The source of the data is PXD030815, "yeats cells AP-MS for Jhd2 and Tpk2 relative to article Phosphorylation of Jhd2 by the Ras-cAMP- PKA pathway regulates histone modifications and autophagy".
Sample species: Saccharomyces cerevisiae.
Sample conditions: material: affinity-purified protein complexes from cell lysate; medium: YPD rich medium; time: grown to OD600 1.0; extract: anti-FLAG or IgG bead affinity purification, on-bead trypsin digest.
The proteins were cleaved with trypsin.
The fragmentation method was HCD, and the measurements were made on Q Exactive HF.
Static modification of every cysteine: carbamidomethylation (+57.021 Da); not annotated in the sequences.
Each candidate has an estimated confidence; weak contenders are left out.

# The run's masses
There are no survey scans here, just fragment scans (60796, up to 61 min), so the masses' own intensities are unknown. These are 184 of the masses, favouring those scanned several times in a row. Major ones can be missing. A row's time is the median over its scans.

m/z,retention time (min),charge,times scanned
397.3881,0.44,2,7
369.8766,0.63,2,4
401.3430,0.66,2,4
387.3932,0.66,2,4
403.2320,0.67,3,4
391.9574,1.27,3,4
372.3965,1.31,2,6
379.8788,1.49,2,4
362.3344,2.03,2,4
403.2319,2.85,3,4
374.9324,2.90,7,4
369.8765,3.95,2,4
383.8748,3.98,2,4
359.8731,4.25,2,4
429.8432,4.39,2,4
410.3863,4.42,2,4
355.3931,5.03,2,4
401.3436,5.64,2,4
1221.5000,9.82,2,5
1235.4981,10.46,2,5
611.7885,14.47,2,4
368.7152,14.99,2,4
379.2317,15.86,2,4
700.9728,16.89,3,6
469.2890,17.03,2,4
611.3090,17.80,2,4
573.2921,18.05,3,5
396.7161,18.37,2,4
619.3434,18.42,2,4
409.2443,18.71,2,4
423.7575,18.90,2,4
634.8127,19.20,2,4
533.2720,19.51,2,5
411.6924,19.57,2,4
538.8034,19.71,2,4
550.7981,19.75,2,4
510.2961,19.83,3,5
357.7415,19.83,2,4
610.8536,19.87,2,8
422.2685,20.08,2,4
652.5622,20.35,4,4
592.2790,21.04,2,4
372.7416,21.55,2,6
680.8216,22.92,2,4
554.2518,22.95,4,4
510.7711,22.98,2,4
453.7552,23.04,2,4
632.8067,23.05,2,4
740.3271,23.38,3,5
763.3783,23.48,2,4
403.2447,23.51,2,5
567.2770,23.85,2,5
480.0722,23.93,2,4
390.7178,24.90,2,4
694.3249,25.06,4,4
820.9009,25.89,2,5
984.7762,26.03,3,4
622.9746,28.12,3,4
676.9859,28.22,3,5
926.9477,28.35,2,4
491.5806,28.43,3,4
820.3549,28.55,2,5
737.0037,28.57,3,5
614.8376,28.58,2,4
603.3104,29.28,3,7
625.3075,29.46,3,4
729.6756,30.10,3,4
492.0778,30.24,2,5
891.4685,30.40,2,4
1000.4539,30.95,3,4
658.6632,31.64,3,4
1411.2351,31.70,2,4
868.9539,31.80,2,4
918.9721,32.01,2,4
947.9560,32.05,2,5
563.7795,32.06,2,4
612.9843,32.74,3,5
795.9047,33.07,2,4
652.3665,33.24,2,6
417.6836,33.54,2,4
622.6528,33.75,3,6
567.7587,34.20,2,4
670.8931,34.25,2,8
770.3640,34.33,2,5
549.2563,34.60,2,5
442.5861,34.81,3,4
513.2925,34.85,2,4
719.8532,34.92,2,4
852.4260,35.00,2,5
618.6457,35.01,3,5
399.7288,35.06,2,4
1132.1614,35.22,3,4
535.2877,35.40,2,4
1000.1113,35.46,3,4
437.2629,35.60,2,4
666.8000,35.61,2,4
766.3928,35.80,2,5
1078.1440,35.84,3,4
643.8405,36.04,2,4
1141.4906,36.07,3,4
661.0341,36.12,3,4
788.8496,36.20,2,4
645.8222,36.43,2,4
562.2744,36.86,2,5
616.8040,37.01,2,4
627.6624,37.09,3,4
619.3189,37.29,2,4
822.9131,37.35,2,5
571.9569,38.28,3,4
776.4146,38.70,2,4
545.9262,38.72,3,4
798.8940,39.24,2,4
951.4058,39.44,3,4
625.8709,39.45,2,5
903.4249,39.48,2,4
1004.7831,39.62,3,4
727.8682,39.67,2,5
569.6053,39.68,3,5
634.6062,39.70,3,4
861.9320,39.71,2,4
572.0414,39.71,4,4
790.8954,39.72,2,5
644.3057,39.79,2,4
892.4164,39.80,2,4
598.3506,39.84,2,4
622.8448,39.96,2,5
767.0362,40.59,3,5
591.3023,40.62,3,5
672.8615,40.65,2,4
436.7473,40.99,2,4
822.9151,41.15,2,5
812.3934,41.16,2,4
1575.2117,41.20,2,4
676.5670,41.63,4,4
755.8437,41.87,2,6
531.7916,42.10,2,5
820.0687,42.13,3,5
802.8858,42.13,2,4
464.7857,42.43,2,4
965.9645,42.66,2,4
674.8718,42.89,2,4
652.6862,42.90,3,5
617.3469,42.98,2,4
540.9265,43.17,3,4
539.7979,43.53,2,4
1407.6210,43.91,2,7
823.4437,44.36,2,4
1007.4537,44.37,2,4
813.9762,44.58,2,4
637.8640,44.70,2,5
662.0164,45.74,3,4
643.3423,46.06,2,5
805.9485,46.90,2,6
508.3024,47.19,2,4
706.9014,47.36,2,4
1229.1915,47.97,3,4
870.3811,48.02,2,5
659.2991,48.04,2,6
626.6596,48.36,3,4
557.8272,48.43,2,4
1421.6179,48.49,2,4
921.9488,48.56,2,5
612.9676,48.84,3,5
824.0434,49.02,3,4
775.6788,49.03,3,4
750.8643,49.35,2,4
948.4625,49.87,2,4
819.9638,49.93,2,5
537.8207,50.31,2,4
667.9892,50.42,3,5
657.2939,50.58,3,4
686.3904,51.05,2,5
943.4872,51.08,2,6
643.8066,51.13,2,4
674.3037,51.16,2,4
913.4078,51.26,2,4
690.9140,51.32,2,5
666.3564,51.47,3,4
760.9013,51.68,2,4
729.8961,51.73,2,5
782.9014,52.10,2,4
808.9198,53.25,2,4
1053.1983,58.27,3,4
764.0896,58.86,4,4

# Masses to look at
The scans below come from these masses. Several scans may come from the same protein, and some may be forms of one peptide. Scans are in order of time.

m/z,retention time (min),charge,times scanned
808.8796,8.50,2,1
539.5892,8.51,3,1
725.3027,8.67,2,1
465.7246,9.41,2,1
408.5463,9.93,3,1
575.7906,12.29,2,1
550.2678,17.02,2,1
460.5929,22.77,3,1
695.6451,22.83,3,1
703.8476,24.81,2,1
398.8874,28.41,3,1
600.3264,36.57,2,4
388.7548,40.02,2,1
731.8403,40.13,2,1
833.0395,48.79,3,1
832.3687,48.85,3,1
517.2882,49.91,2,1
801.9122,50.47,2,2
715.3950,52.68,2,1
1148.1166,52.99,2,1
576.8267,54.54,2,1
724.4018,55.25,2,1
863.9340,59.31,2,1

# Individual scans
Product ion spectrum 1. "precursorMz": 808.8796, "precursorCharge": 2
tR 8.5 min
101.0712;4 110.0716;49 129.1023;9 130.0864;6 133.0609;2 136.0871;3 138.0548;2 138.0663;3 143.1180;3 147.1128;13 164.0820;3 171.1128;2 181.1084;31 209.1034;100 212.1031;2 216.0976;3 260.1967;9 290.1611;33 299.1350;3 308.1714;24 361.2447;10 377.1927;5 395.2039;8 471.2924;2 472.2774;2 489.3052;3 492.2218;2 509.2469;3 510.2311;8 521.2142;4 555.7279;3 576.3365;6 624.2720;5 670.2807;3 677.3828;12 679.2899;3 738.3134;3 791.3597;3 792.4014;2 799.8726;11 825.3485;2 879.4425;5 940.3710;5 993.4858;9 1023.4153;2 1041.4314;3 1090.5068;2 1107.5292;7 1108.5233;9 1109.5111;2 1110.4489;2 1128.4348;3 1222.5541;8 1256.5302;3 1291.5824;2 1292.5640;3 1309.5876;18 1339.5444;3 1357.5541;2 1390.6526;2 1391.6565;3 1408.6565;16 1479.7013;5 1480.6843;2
Interpretation: HAVSN(deam)NNSDTSQTLK
Match confidence: 0.90
Other possibilities: HAVSNN(deam)NSDTSQTLK [0.05]
Source protein: Vacuolar protein sorting-associated protein 17 (VPS17, P32913)
Fragment annotation under the best match:
101.07	imm(Q)
110.07	imm(H)
129.10	y1-18
130.09	y1-17
143.12	int(AV-28)
147.11	y1
171.11	int(AV)
181.11	a2
209.10	b2
216.10	int(SQ)
260.20	y2
290.16	b3-18
308.17	b3
361.24	y3
377.19	b4-18
395.20	b4
471.29	y4-18
472.28	y4-17
489.31	y4
492.22	b5-18
510.23	b5
521.21	b10^2
555.73	b11-18^2
576.34	y5
624.27	b6
670.28	b13-18^2
677.38	y6
679.29	b13^2
738.31	b7
799.87	precursor-18^2
825.35	b8
879.44	y8
940.37	b9
993.49	y9
1023.42	b10-18
1041.43	b10
1090.51	y10-17
1107.53	y10
1108.52	y10 isotope
1110.45	b11-18
1222.55	y11
1291.58	y12-18
1292.56	y12-17
1309.59	y12
1339.54	b13-18
1357.55	b13
1390.65	y13-18
1391.66	y13-18 isotope
1408.66	y13
1479.70	y14

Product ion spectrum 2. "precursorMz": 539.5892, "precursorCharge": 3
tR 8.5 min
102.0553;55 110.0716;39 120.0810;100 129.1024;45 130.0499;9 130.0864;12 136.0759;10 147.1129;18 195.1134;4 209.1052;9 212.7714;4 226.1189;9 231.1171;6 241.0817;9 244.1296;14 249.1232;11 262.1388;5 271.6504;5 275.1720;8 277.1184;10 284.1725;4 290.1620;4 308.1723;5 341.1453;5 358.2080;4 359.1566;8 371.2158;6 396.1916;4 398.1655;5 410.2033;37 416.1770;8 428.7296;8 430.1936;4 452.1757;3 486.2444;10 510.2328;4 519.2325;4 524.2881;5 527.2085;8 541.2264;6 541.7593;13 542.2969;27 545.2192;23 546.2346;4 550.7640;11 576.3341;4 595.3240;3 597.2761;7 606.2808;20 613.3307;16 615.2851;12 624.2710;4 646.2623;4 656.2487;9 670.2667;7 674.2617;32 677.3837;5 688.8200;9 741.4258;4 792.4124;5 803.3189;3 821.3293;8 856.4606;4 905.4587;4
Same neutral mass as scan 1, in a different charge state and at about the same time. Recurring here: scan 1's b2, b3, b5, b6, y1, y5 and y6.
Interpretation: HAVSN(deam)NNSDTSQTLK
Match confidence: 0.75
Other possibilities: HAVSNN(deam)NSDTSQTLK [0.10]
Source protein: Vacuolar protein sorting-associated protein 17 (VPS17, P32913)
Fragment annotation under the best match:
110.07	imm(H)
129.10	y1-18
130.09	y1-17
147.11	y1
209.11	b2
290.16	b3-18
308.17	b3
510.23	b5
576.33	y5
624.27	b6
677.38	y6
792.41	y7

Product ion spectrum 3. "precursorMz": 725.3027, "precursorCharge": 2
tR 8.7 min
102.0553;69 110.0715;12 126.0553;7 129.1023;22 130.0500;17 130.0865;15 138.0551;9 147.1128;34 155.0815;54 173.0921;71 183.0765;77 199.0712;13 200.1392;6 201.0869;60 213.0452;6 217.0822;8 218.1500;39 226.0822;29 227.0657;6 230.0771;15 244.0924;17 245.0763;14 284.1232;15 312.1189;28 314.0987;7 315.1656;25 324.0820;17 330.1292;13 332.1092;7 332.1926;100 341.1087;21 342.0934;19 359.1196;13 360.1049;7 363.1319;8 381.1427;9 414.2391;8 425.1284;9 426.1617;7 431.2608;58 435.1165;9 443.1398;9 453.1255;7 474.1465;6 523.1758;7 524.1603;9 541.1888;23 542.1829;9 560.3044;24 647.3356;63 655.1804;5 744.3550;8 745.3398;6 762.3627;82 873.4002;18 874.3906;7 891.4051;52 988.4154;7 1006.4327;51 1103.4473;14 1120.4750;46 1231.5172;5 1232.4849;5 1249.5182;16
Interpretation: EAENDEDSEVNAK
Match confidence: 0.99
Source protein: Pre-rRNA-processing protein ESF1 (ESF1, Q06344)
Fragment annotation:
102.06	a1
129.10	y1-18
130.09	y1-17
147.11	y1
173.09	a2
183.08	b2-18
199.07	int(SE-18)
200.14	y2-18
201.09	b2
217.08	int(SE)
218.15	y2
226.08	int(EN-18)
227.07	int(DE-18)
230.08	int(ND)
244.09	int(EN)
245.08	int(DE)
312.12	b3-18
314.10	int(EDS-18)
315.17	y3-17
330.13	b3
332.11	int(EDS)
332.19	y3
341.11	int(END-18)
342.09	int(DED-18)
359.12	int(END)
360.10	int(DED)
414.24	y4-17
426.16	b4-18
431.26	y4
474.15	int(NDED)
541.19	b5-18
560.30	y5
647.34	y6
744.36	y7-18
745.34	y7-17
762.36	y7
873.40	y8-18
891.41	y8
988.42	y9-18
1006.43	y9
1103.45	y10-17
1120.48	y10
1231.52	y11-18
1232.48	y11-17
1249.52	y11

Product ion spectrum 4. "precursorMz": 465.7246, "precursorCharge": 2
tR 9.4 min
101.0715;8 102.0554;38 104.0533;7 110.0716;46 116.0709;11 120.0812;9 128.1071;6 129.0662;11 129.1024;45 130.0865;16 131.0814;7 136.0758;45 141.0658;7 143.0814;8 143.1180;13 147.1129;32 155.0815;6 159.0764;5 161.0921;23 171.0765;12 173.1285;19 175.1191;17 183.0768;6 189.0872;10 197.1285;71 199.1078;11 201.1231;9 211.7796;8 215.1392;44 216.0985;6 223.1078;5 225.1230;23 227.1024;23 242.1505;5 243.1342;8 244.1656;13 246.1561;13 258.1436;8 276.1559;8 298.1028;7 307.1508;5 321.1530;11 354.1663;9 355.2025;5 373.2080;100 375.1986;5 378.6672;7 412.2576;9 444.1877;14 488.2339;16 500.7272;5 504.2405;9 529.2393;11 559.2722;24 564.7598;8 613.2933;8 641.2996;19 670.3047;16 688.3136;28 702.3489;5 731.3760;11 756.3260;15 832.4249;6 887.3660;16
Interpretation: ELEADPEK
Match confidence: 0.99
Source protein: Transcription initiation factor IIF subunit beta (TFG2, P41896)
Fragment annotation:
102.06	a1
129.10	y1-18
130.09	y1-17
147.11	y1
215.14	a2
225.12	b2-18
243.13	b2
258.14	y2-18
276.16	y2
354.17	b3-18
373.21	y3
488.23	y4
559.27	y5
670.30	y6-18
688.31	y6

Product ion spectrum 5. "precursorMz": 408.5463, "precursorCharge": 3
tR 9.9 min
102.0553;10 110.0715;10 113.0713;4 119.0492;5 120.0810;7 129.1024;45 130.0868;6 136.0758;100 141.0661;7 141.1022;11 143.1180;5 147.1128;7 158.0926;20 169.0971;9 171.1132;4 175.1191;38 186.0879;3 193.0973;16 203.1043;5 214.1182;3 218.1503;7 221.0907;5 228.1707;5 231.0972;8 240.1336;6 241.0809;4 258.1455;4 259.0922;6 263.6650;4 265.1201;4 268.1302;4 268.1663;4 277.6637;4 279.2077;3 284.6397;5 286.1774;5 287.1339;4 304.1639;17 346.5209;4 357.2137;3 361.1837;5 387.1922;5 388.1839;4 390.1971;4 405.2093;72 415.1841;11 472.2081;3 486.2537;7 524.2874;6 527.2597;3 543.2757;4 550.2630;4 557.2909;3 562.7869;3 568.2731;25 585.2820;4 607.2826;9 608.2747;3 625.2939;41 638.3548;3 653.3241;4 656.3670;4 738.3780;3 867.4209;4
Interpretation: VKEELGYTER
Match confidence: 0.99
Source protein: Nicotinate phosphoribosyltransferase (NPT1, P39683)
Fragment annotation:
102.06	imm(E)
136.08	imm(Y)
143.12	int(LG-28)
158.09	y1-17
171.11	int(LG)
175.12	y1
193.10	int(GY-28)
203.10	int(TE-28)
221.09	int(GY)
228.17	b2
231.10	int(TE)
240.13	int(KE-18)
241.08	int(EE-18)
258.15	int(KE)
259.09	int(EE)
265.12	int(YT)
284.64	y4^2
287.13	y2-17
304.16	y2
357.21	b3
361.18	y6-17^2
388.18	y3-17
405.21	y3
486.25	b4
550.26	y4-18
562.79	y9^2
568.27	y4
607.28	y5-18
625.29	y5
638.35	b6-18
656.37	b6
738.38	y6
867.42	y7

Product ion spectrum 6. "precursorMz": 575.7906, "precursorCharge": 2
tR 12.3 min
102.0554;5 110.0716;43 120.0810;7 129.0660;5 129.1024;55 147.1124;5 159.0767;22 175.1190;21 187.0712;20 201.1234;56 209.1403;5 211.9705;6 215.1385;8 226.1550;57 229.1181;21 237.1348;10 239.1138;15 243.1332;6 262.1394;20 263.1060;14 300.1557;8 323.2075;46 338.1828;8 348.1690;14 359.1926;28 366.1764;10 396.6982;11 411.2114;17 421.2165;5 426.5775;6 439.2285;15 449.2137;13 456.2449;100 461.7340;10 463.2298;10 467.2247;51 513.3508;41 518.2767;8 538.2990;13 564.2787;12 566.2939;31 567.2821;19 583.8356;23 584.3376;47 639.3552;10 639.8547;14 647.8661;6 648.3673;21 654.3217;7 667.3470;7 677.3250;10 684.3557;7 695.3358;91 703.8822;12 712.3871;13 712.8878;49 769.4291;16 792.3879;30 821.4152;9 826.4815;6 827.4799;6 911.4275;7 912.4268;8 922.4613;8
Interpretation: unassigned

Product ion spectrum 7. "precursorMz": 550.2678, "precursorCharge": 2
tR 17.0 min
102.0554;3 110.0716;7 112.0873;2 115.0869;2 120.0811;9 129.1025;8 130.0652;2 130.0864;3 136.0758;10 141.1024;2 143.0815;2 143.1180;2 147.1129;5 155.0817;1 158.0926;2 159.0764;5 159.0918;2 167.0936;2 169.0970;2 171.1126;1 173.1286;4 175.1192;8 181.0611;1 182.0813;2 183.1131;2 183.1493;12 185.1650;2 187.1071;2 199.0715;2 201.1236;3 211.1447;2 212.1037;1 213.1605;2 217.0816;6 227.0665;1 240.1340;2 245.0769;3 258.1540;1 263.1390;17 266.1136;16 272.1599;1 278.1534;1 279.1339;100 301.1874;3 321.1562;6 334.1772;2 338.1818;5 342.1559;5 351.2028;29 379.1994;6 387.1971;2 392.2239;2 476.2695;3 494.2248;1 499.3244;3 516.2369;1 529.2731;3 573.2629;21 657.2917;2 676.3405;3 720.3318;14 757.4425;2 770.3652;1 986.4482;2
Interpretation: ISELYDTMK
Match confidence: 0.90
Source protein: Inositol hexakisphosphate and diphosphoinositol-pentakisphosphate kinase (VIP1, Q06685)
Fragment annotation:
102.06	imm(E)
129.10	y1-18
130.09	y1-17
136.08	imm(Y)
147.11	y1
173.13	a2
183.11	b2-18
201.12	b2
278.15	y2
379.20	y3
494.22	y4
657.29	y5
770.37	y6
986.45	y8

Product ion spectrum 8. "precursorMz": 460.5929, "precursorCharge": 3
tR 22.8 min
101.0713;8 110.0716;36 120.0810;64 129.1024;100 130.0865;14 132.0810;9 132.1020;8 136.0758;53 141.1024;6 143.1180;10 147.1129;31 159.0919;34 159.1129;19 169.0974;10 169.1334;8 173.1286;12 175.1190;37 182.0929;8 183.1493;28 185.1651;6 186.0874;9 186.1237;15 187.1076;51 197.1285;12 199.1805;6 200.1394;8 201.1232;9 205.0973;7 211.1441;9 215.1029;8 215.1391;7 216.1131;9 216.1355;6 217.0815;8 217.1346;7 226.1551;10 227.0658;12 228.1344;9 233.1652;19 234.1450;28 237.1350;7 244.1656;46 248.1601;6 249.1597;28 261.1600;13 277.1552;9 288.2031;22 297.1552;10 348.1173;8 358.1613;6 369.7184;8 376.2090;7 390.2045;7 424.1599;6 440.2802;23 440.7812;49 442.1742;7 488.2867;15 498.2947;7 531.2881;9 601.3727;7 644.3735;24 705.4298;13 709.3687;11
Interpretation: GKLEDVHLPFPK
Match confidence: 0.99
Source protein: Protein arginine N-methyltransferase 1 (HMT1, P38074)
Fragment annotation:
110.07	imm(H)
120.08	imm(F)
129.10	y1-18
130.09	y1-17
141.10	b3-18^2
147.11	y1
169.10	b2-17
186.12	b2
226.16	y2-18
244.17	y2
358.16	int(LED)
369.72	y6^2
390.20	b7^2
488.29	y4
601.37	y5

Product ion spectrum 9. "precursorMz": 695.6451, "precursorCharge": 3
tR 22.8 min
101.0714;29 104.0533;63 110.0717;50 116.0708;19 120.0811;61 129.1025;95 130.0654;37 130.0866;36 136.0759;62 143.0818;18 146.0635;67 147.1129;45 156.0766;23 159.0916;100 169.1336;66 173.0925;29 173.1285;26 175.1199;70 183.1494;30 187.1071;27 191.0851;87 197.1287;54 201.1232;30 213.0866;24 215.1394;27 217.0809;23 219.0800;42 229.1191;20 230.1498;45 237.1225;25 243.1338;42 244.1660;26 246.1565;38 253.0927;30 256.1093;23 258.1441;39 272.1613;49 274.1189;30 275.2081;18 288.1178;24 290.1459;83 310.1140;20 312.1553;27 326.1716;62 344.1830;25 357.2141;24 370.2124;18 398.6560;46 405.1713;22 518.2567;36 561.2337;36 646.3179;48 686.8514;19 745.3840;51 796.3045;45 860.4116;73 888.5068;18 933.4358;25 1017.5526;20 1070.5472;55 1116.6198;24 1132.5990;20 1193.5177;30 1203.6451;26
Interpretation: MSPGCHTQDPLDVQLDDR isolated at M+1
Match confidence: 0.99
Source protein: Inositol hexakisphosphate and diphosphoinositol-pentakisphosphate kinase (VIP1, Q06685)
Fragment annotation:
101.07	imm(Q)
104.05	imm(M)
110.07	imm(H)
175.12	y1
191.09	a2
219.08	b2
290.15	y2
326.17	int(DPL)
405.17	y3
518.26	y4
646.32	y5
745.38	y6
860.41	y7
1070.55	y9

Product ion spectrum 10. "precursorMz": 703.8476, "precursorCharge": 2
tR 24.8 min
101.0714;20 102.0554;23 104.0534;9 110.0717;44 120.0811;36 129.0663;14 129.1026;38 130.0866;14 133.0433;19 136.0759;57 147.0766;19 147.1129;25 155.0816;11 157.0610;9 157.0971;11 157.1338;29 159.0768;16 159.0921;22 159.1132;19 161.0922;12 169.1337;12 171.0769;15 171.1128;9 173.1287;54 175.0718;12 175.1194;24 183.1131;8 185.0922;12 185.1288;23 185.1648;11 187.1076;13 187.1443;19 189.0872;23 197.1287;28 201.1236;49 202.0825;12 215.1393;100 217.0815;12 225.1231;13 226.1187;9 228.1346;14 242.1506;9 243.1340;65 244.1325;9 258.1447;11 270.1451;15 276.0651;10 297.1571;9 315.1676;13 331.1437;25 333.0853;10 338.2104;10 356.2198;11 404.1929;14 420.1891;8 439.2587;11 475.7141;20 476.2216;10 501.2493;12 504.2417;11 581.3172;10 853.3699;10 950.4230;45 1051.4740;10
Interpretation: ELLTPSFDNNEK
Match confidence: 0.90
Source protein: Nucleolar protein 9 (NOP9, P47077)
Fragment annotation:
102.06	a1
120.08	imm(F)
129.10	y1-18
130.09	y1-17
147.11	y1
215.14	a2
225.12	b2-18
243.13	b2
258.14	y2-18
338.21	b3-18
356.22	b3
439.26	b4-18
475.71	y8^2
504.24	y4
853.37	y7
950.42	y8
1051.47	y9

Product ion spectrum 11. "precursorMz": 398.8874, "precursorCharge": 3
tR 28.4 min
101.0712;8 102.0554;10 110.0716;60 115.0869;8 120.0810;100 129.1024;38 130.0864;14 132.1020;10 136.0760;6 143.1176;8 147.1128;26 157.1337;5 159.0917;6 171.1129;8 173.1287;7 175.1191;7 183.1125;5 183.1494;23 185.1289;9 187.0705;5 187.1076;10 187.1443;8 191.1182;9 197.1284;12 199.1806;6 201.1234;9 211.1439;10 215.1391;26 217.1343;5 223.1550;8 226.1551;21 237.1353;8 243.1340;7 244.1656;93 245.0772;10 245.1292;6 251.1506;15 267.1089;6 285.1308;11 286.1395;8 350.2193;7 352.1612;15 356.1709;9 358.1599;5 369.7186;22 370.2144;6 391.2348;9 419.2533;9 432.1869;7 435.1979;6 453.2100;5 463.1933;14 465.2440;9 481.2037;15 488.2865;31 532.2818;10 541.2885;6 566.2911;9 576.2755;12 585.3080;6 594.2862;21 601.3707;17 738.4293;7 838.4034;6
Compared with scan 8, the neutral mass is about 185.12 Da lighter. Recurring here: that scan's y1, y2, y4, y5 and y6^2.
Interpretation: LEDVHLPFPK
Match confidence: 0.99
Source protein: Protein arginine N-methyltransferase 1 (HMT1, P38074)
Fragment annotation:
102.06	imm(E)
110.07	imm(H)
120.08	imm(F)
129.10	y1-18
130.09	y1-17
147.11	y1
183.15	int(LP-28)
211.14	int(LP)
215.14	a2
217.13	int(PF-28)
223.16	int(HL-28)
226.16	y2-18
237.14	int(VH)
243.13	b2
244.17	y2
245.08	int(ED)
245.13	int(PF)
251.15	int(HL)
350.22	int(VHL)
352.16	int(DVH)
358.16	b3
369.72	y6^2
391.23	y3
419.25	y7^2
465.24	int(DVHL)
481.20	int(EDVH)
488.29	y4
532.28	y9-18^2
541.29	y9^2
566.29	a5
576.28	b5-18
594.29	b5
601.37	y5
738.43	y6

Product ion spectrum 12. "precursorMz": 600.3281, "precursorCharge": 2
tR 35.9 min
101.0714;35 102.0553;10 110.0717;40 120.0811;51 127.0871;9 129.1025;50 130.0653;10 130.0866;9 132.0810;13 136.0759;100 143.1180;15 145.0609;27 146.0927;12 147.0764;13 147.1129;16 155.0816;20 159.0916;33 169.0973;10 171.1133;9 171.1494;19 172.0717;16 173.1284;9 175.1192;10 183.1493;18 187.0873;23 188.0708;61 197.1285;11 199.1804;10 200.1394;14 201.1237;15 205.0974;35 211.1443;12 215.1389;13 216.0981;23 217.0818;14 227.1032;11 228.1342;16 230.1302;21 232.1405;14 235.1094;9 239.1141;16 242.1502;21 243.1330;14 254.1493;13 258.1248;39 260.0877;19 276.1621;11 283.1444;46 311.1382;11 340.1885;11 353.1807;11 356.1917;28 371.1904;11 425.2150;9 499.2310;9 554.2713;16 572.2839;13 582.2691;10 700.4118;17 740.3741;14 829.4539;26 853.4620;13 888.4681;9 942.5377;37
Interpretation: AWLEQQLVGR
Match confidence: 0.75
Source protein: Putative Xaa-Pro aminopeptidase FRA1 (FRA1, Q07825), if the peptide is right
Fragment annotation:
101.07	imm(Q)
102.06	imm(E)
159.09	imm(W)
175.12	y1
230.13	a2
232.14	y2
258.12	b2
700.41	y6
829.45	y7
942.54	y8

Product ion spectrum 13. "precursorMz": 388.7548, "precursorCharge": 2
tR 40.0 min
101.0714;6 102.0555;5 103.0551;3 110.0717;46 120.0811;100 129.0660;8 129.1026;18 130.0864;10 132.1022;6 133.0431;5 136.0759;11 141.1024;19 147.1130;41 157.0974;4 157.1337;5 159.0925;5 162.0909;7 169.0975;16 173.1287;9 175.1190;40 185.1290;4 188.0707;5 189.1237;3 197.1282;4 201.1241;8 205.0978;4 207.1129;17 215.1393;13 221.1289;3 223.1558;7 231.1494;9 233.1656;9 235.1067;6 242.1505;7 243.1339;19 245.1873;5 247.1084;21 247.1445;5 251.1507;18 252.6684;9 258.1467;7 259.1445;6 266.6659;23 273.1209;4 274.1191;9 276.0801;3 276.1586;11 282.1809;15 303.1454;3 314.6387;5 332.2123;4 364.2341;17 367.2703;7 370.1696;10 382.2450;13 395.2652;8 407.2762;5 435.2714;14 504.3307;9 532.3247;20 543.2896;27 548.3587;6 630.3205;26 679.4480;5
Interpretation: unidentified

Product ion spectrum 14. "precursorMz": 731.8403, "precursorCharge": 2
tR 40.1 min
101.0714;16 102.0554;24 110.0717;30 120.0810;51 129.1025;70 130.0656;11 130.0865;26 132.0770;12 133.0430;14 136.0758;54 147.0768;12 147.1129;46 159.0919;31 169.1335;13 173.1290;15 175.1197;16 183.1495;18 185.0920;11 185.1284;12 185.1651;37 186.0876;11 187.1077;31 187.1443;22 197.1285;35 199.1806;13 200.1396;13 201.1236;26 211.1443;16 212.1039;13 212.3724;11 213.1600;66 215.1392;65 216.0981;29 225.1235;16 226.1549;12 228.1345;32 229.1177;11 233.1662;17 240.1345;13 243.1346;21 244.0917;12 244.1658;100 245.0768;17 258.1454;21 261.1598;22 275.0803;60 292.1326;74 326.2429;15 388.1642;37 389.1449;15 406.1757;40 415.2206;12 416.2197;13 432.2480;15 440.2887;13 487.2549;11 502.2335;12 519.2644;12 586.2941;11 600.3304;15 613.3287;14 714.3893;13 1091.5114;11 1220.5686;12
Interpretation: ELEDFDKYFEK
Match confidence: 0.99
Source protein: Pre-rRNA-processing protein ESF1 (ESF1, Q06344)
Fragment annotation:
102.06	a1
120.08	imm(F)
129.10	y1-18
130.09	y1-17
136.08	imm(Y)
147.11	y1
215.14	a2
225.12	b2-18
243.13	b2
258.15	y2-18
586.29	y4
714.39	y5
1091.51	y8
1220.57	y9

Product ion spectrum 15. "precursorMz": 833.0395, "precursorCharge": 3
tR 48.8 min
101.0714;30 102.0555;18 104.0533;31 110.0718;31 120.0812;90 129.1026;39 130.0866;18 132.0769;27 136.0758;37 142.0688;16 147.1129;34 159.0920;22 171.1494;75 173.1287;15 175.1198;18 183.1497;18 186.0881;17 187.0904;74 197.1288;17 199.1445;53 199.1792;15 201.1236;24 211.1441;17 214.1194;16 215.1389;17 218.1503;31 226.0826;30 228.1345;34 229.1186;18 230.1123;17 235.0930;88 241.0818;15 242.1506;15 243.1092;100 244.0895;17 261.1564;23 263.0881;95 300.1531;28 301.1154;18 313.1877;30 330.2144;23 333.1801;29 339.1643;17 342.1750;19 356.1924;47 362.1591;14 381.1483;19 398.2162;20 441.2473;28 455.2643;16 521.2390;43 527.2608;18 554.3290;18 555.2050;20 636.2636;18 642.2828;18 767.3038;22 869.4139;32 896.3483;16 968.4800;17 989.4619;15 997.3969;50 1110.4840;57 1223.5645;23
Interpretation: MMVQEENAFGQDFVNLDEHNK isolated at M+2
Match confidence: 0.90
Source protein: Vacuolar protein sorting-associated protein 17 (VPS17, P32913)
Fragment annotation:
101.07	imm(Q)
102.06	imm(E)
104.05	imm(M)
110.07	imm(H)
120.08	imm(F)
129.10	y1-18
130.09	y1-17
147.11	y1
235.09	a2
261.16	y2
263.09	b2
301.12	int(GQD)
362.16	b3
398.22	y3
527.26	y4
642.28	y5
869.41	y7
968.48	y8

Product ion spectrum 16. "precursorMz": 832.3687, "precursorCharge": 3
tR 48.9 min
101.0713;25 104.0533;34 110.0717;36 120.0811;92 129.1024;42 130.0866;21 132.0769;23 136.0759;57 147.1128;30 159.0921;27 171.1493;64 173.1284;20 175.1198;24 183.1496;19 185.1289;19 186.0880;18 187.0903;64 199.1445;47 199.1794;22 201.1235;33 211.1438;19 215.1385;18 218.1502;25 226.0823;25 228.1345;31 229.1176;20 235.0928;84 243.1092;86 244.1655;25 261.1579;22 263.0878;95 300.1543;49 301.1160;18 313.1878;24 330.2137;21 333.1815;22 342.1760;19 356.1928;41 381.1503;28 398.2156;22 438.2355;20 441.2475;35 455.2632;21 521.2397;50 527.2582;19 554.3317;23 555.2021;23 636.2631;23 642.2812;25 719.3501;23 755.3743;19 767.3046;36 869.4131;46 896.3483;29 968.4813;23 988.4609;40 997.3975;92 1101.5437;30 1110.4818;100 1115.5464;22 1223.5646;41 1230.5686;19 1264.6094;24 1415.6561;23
Interpretation: MMVQEENAFGQDFVNLDEHNK
Match confidence: 0.99
Source protein: Vacuolar protein sorting-associated protein 17 (VPS17, P32913)
Fragment annotation:
101.07	imm(Q)
104.05	imm(M)
110.07	imm(H)
120.08	imm(F)
129.10	y1-18
130.09	y1-17
147.11	y1
235.09	a2
261.16	y2
263.09	b2
301.12	int(GQD)
381.15	int(EHN)
398.22	y3
527.26	y4
642.28	y5
755.37	y6
869.41	y7
968.48	y8
1115.55	y9
1230.57	y10
1415.66	y12

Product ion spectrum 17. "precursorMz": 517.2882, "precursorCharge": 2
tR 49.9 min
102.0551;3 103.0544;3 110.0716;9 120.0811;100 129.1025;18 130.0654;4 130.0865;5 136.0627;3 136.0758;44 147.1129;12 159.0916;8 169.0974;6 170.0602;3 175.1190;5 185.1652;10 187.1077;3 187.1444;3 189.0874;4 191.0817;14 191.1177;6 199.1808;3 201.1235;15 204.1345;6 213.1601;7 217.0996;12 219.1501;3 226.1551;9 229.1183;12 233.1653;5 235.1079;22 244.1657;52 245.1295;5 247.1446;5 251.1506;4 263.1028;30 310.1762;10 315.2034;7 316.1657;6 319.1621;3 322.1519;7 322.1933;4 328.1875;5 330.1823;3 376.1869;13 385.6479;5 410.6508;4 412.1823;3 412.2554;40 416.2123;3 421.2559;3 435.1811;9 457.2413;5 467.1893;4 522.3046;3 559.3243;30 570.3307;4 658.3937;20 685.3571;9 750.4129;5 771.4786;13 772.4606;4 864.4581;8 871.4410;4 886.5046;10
Interpretation: FDIVFPAPK
Match confidence: 0.99
Source protein: Protein arginine N-methyltransferase 1 (HMT1, P38074)
Fragment annotation:
120.08	imm(F)
129.10	y1-18
130.09	y1-17
147.11	y1
169.10	int(PA)
185.17	int(IV-28)
201.12	int(DI-28)
213.16	int(IV)
219.15	int(VF-28)
226.16	y2-18
229.12	int(DI)
235.11	a2
244.17	y2
245.13	int(FP)
247.14	int(VF)
263.10	b2
315.20	y3
316.17	int(FPA)
328.19	int(DIV)
376.19	b3
412.26	y4
457.24	b4-18
559.32	y5
658.39	y6
771.48	y7
886.50	y8

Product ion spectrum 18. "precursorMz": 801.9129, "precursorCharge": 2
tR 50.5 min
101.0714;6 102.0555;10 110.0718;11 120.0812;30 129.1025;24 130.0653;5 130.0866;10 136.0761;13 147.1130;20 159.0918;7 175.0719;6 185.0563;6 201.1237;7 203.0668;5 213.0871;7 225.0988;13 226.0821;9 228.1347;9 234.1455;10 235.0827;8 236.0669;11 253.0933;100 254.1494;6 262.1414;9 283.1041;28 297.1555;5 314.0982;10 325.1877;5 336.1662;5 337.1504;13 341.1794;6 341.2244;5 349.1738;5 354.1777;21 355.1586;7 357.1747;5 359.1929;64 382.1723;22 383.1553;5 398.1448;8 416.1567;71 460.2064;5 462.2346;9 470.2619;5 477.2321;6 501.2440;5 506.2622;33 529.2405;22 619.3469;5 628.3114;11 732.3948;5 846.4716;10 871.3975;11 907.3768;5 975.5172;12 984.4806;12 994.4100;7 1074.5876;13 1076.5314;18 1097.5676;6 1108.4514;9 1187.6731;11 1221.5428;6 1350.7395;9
Interpretation: DHYLVEGGLIFPDK
Match confidence: 0.99
Source protein: Protein arginine N-methyltransferase 1 (HMT1, P38074)
Fragment annotation:
102.06	imm(E)
110.07	imm(H)
120.08	imm(F)
129.10	y1-18
130.09	y1-17
136.08	imm(Y)
147.11	y1
213.09	int(PD)
225.10	a2
228.13	int(GGL)
235.08	b2-18
253.09	b2
262.14	y2
341.18	y3-18
357.17	int(EGGL)
359.19	y3
398.14	b3-18
416.16	b3
501.24	a4
506.26	y4
529.24	b4
619.35	y5
628.31	b5
846.47	y8
871.40	b8
975.52	y9
984.48	b9
1074.59	y10
1097.57	b10
1187.67	y11
1350.74	y12

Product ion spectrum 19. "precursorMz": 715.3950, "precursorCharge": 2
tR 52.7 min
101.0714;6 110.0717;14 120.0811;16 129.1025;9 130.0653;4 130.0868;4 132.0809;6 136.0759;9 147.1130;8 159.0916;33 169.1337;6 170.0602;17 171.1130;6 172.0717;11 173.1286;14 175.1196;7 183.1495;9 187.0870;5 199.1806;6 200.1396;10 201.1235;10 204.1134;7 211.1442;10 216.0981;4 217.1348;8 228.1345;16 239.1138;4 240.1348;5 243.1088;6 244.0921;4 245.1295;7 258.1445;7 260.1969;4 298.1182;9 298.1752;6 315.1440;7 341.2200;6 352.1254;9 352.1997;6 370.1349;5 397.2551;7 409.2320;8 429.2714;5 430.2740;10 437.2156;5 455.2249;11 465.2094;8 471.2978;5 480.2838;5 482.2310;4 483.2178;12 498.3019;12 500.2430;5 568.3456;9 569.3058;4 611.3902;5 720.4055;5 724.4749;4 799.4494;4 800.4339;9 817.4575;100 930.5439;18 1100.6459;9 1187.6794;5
Interpretation: GNASGLIPPFSITR
Match confidence: 0.99
Source protein: Probable quinone oxidoreductase (ZTA1, P38230)
Fragment annotation:
120.08	imm(F)
172.07	b2
175.12	y1
216.10	int(ASG)
240.13	int(SGL-18)
243.11	b3
258.14	int(SGL)
370.13	b5-17
409.23	y7^2
482.23	b6-18
483.22	b6-17
500.24	b6
720.41	y6
799.45	y7-18
800.43	y7-17
817.46	y7
930.54	y8
1100.65	y10
1187.68	y11

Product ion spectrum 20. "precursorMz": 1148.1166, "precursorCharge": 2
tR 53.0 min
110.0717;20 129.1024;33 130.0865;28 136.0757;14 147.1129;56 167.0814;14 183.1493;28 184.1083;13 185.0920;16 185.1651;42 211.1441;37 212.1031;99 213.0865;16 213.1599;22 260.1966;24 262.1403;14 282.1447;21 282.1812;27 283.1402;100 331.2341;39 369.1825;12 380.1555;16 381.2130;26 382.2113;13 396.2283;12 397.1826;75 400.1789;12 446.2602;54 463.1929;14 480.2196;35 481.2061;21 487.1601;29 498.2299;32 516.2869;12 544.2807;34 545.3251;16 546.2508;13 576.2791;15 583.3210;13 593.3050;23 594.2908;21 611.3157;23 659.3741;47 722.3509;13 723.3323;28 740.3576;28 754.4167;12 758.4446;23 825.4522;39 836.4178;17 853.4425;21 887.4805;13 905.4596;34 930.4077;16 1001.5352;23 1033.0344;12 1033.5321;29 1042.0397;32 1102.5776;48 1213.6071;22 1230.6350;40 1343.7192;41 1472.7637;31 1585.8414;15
Interpretation: IVPNANTLELQTNEVNVDAIK
Match confidence: 0.99
Source protein: ATP-dependent RNA helicase DBP5 (DBP5, P20449)
Fragment annotation:
129.10	y1-18
130.09	y1-17
147.11	y1
185.17	a2
213.16	b2
260.20	y2
283.14	int(PNA)
331.23	y3
382.21	int(VPNA)
397.18	int(PNAN)
446.26	y4
498.23	int(PNANT)
545.33	y5
611.32	int(PNANTL)
659.37	y6
758.44	y7
887.48	y8
1001.54	y9
1033.03	y19-18^2
1033.53	y19-17^2
1042.04	y19^2
1102.58	y10
1213.61	y11-17
1230.64	y11
1343.72	y12
1472.76	y13
1585.84	y14

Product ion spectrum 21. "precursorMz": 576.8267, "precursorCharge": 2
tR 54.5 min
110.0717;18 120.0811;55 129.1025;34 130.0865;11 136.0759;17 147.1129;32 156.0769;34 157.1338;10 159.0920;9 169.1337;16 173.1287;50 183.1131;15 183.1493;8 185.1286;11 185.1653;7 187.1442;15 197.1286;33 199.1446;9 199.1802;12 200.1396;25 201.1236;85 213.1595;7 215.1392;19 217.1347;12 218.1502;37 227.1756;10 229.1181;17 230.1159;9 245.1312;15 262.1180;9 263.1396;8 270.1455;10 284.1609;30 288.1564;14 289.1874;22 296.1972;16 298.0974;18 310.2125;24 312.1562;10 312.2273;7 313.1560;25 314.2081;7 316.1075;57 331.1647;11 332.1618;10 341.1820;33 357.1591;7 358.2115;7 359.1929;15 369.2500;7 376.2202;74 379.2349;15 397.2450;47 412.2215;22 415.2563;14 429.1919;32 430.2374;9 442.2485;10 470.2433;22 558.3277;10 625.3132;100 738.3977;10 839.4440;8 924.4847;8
Interpretation: ISLTIPVICH
Match confidence: 0.99
Source protein: 6-phosphogluconolactonase-like protein 2 (SOL2, P37262) (or a close relative)
Fragment annotation:
110.07	imm(H)
156.08	y1
173.13	a2
183.11	b2-18
201.12	b2
296.20	b3-18
298.10	y2-18
310.21	int(IPV)
314.21	b3
316.11	y2
397.25	b4-18
415.26	b4
429.19	y3
470.24	int(PVIC)
625.31	y5
738.40	y6
839.44	y7

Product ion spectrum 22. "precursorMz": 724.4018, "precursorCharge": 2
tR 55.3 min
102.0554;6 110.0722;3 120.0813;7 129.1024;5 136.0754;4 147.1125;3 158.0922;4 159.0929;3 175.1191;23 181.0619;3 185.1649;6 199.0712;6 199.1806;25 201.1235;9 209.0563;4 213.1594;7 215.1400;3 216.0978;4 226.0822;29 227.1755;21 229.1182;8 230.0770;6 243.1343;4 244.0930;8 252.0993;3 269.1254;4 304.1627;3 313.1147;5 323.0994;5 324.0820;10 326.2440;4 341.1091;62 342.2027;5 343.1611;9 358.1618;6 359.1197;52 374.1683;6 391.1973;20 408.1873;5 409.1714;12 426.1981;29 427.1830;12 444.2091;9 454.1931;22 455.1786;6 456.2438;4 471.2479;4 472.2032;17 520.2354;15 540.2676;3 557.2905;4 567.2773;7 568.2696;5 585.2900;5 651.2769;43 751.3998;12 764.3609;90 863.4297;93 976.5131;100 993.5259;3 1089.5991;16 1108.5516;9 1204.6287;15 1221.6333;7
Interpretation: ILIDEIGGYDVIK
Match confidence: 0.50
Source protein: Probable quinone oxidoreductase (ZTA1, P38230), if the peptide is right
Fragment annotation:
102.06	imm(E)
129.10	y1-18
136.08	imm(Y)
147.11	y1
199.18	a2
227.18	b2
342.20	int(LID)
358.16	int(IDE)
391.20	int(IGGY)
471.25	int(LIDE)
751.40	y7
993.53	y9
1108.55	y10
1221.63	y11

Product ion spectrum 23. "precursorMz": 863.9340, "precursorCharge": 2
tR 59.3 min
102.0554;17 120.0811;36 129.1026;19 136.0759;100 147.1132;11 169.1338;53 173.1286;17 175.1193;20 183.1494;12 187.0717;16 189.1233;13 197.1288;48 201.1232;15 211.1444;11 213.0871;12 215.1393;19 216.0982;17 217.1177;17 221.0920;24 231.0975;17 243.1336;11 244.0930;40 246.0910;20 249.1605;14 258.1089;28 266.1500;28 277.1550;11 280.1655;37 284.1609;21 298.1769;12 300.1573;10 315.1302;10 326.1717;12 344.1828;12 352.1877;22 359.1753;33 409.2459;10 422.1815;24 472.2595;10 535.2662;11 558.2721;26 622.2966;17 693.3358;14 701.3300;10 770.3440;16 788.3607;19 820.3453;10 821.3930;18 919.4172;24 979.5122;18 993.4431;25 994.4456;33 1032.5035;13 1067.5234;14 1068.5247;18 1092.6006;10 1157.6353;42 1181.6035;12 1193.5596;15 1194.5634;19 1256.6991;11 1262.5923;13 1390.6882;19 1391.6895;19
Interpretation: NEADKFDVLTELYGL
Match confidence: 0.99
Source protein: ATP-dependent RNA helicase DBP5 (DBP5, P20449)
Fragment annotation:
102.06	imm(E)
120.08	imm(F)
136.08	imm(Y)
189.12	y2
216.10	a2
244.09	b2
315.13	b3
326.17	int(LTE-18)
344.18	int(LTE)
352.19	y3
558.27	b10-18^2
820.35	b7
919.42	b8
1032.50	b9
1262.59	b11

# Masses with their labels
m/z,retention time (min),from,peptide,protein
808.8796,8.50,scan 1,HAVSN(deam)NNSDTSQTLK (site uncertain),VPS17
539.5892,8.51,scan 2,HAVSN(deam)NNSDTSQTLK (site uncertain),VPS17
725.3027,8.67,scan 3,EAENDEDSEVNAK,ESF1
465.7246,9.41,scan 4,ELEADPEK,TFG2
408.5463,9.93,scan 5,VKEELGYTER,NPT1
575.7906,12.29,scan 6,unknown,-
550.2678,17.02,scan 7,ISELYDTMK,VIP1
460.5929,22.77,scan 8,GKLEDVHLPFPK,HMT1
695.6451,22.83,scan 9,MSPGCHTQDPLDVQLDDR isolated at M+1,VIP1
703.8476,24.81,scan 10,ELLTPSFDNNEK,NOP9
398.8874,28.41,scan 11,LEDVHLPFPK,HMT1
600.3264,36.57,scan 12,AWLEQQLVGR (uncertain),"FRA1, if the peptide is right"
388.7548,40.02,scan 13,unknown,-
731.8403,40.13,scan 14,ELEDFDKYFEK,ESF1
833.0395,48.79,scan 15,MMVQEENAFGQDFVNLDEHNK isolated at M+2,VPS17
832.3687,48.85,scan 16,MMVQEENAFGQDFVNLDEHNK,VPS17
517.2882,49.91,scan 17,FDIVFPAPK,HMT1
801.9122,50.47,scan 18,DHYLVEGGLIFPDK,HMT1
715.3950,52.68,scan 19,GNASGLIPPFSITR,ZTA1
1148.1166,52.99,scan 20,IVPNANTLELQTNEVNVDAIK,DBP5
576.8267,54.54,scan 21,ISLTIPVICH,SOL2 (or a close relative)
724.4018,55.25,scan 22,ILIDEIGGYDVIK (only a guess),"ZTA1, if the peptide is right"
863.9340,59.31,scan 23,NEADKFDVLTELYGL,DBP5

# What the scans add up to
- Scans 1, 2, 15 and 16: 2 peptides of Vacuolar protein sorting-associated protein 17 (VPS17, P32913). These scans cover residues 288-308 and 478-492 of its 551 residues.
- Scans 3 and 14: 2 peptides of Pre-rRNA-processing protein ESF1 (ESF1, Q06344). These scans cover residues 68-91 of its 628 residues.
- Scans 7 and 9: 2 peptides of Inositol hexakisphosphate and diphosphoinositol-pentakisphosphate kinase (VIP1, Q06685). These scans cover residues 823-831 and 1046-1063 of its 1146 residues.
- Scans 8, 11, 17 and 18: 4 peptides of Protein arginine N-methyltransferase 1 (HMT1, P38074). These scans cover residues 114-125, 152-165 and 258-266 of its 348 residues.
- Scans 20 and 23: 2 peptides of ATP-dependent RNA helicase DBP5 (DBP5, P20449). These scans cover residues 285-305 and 313-327 of its 482 residues.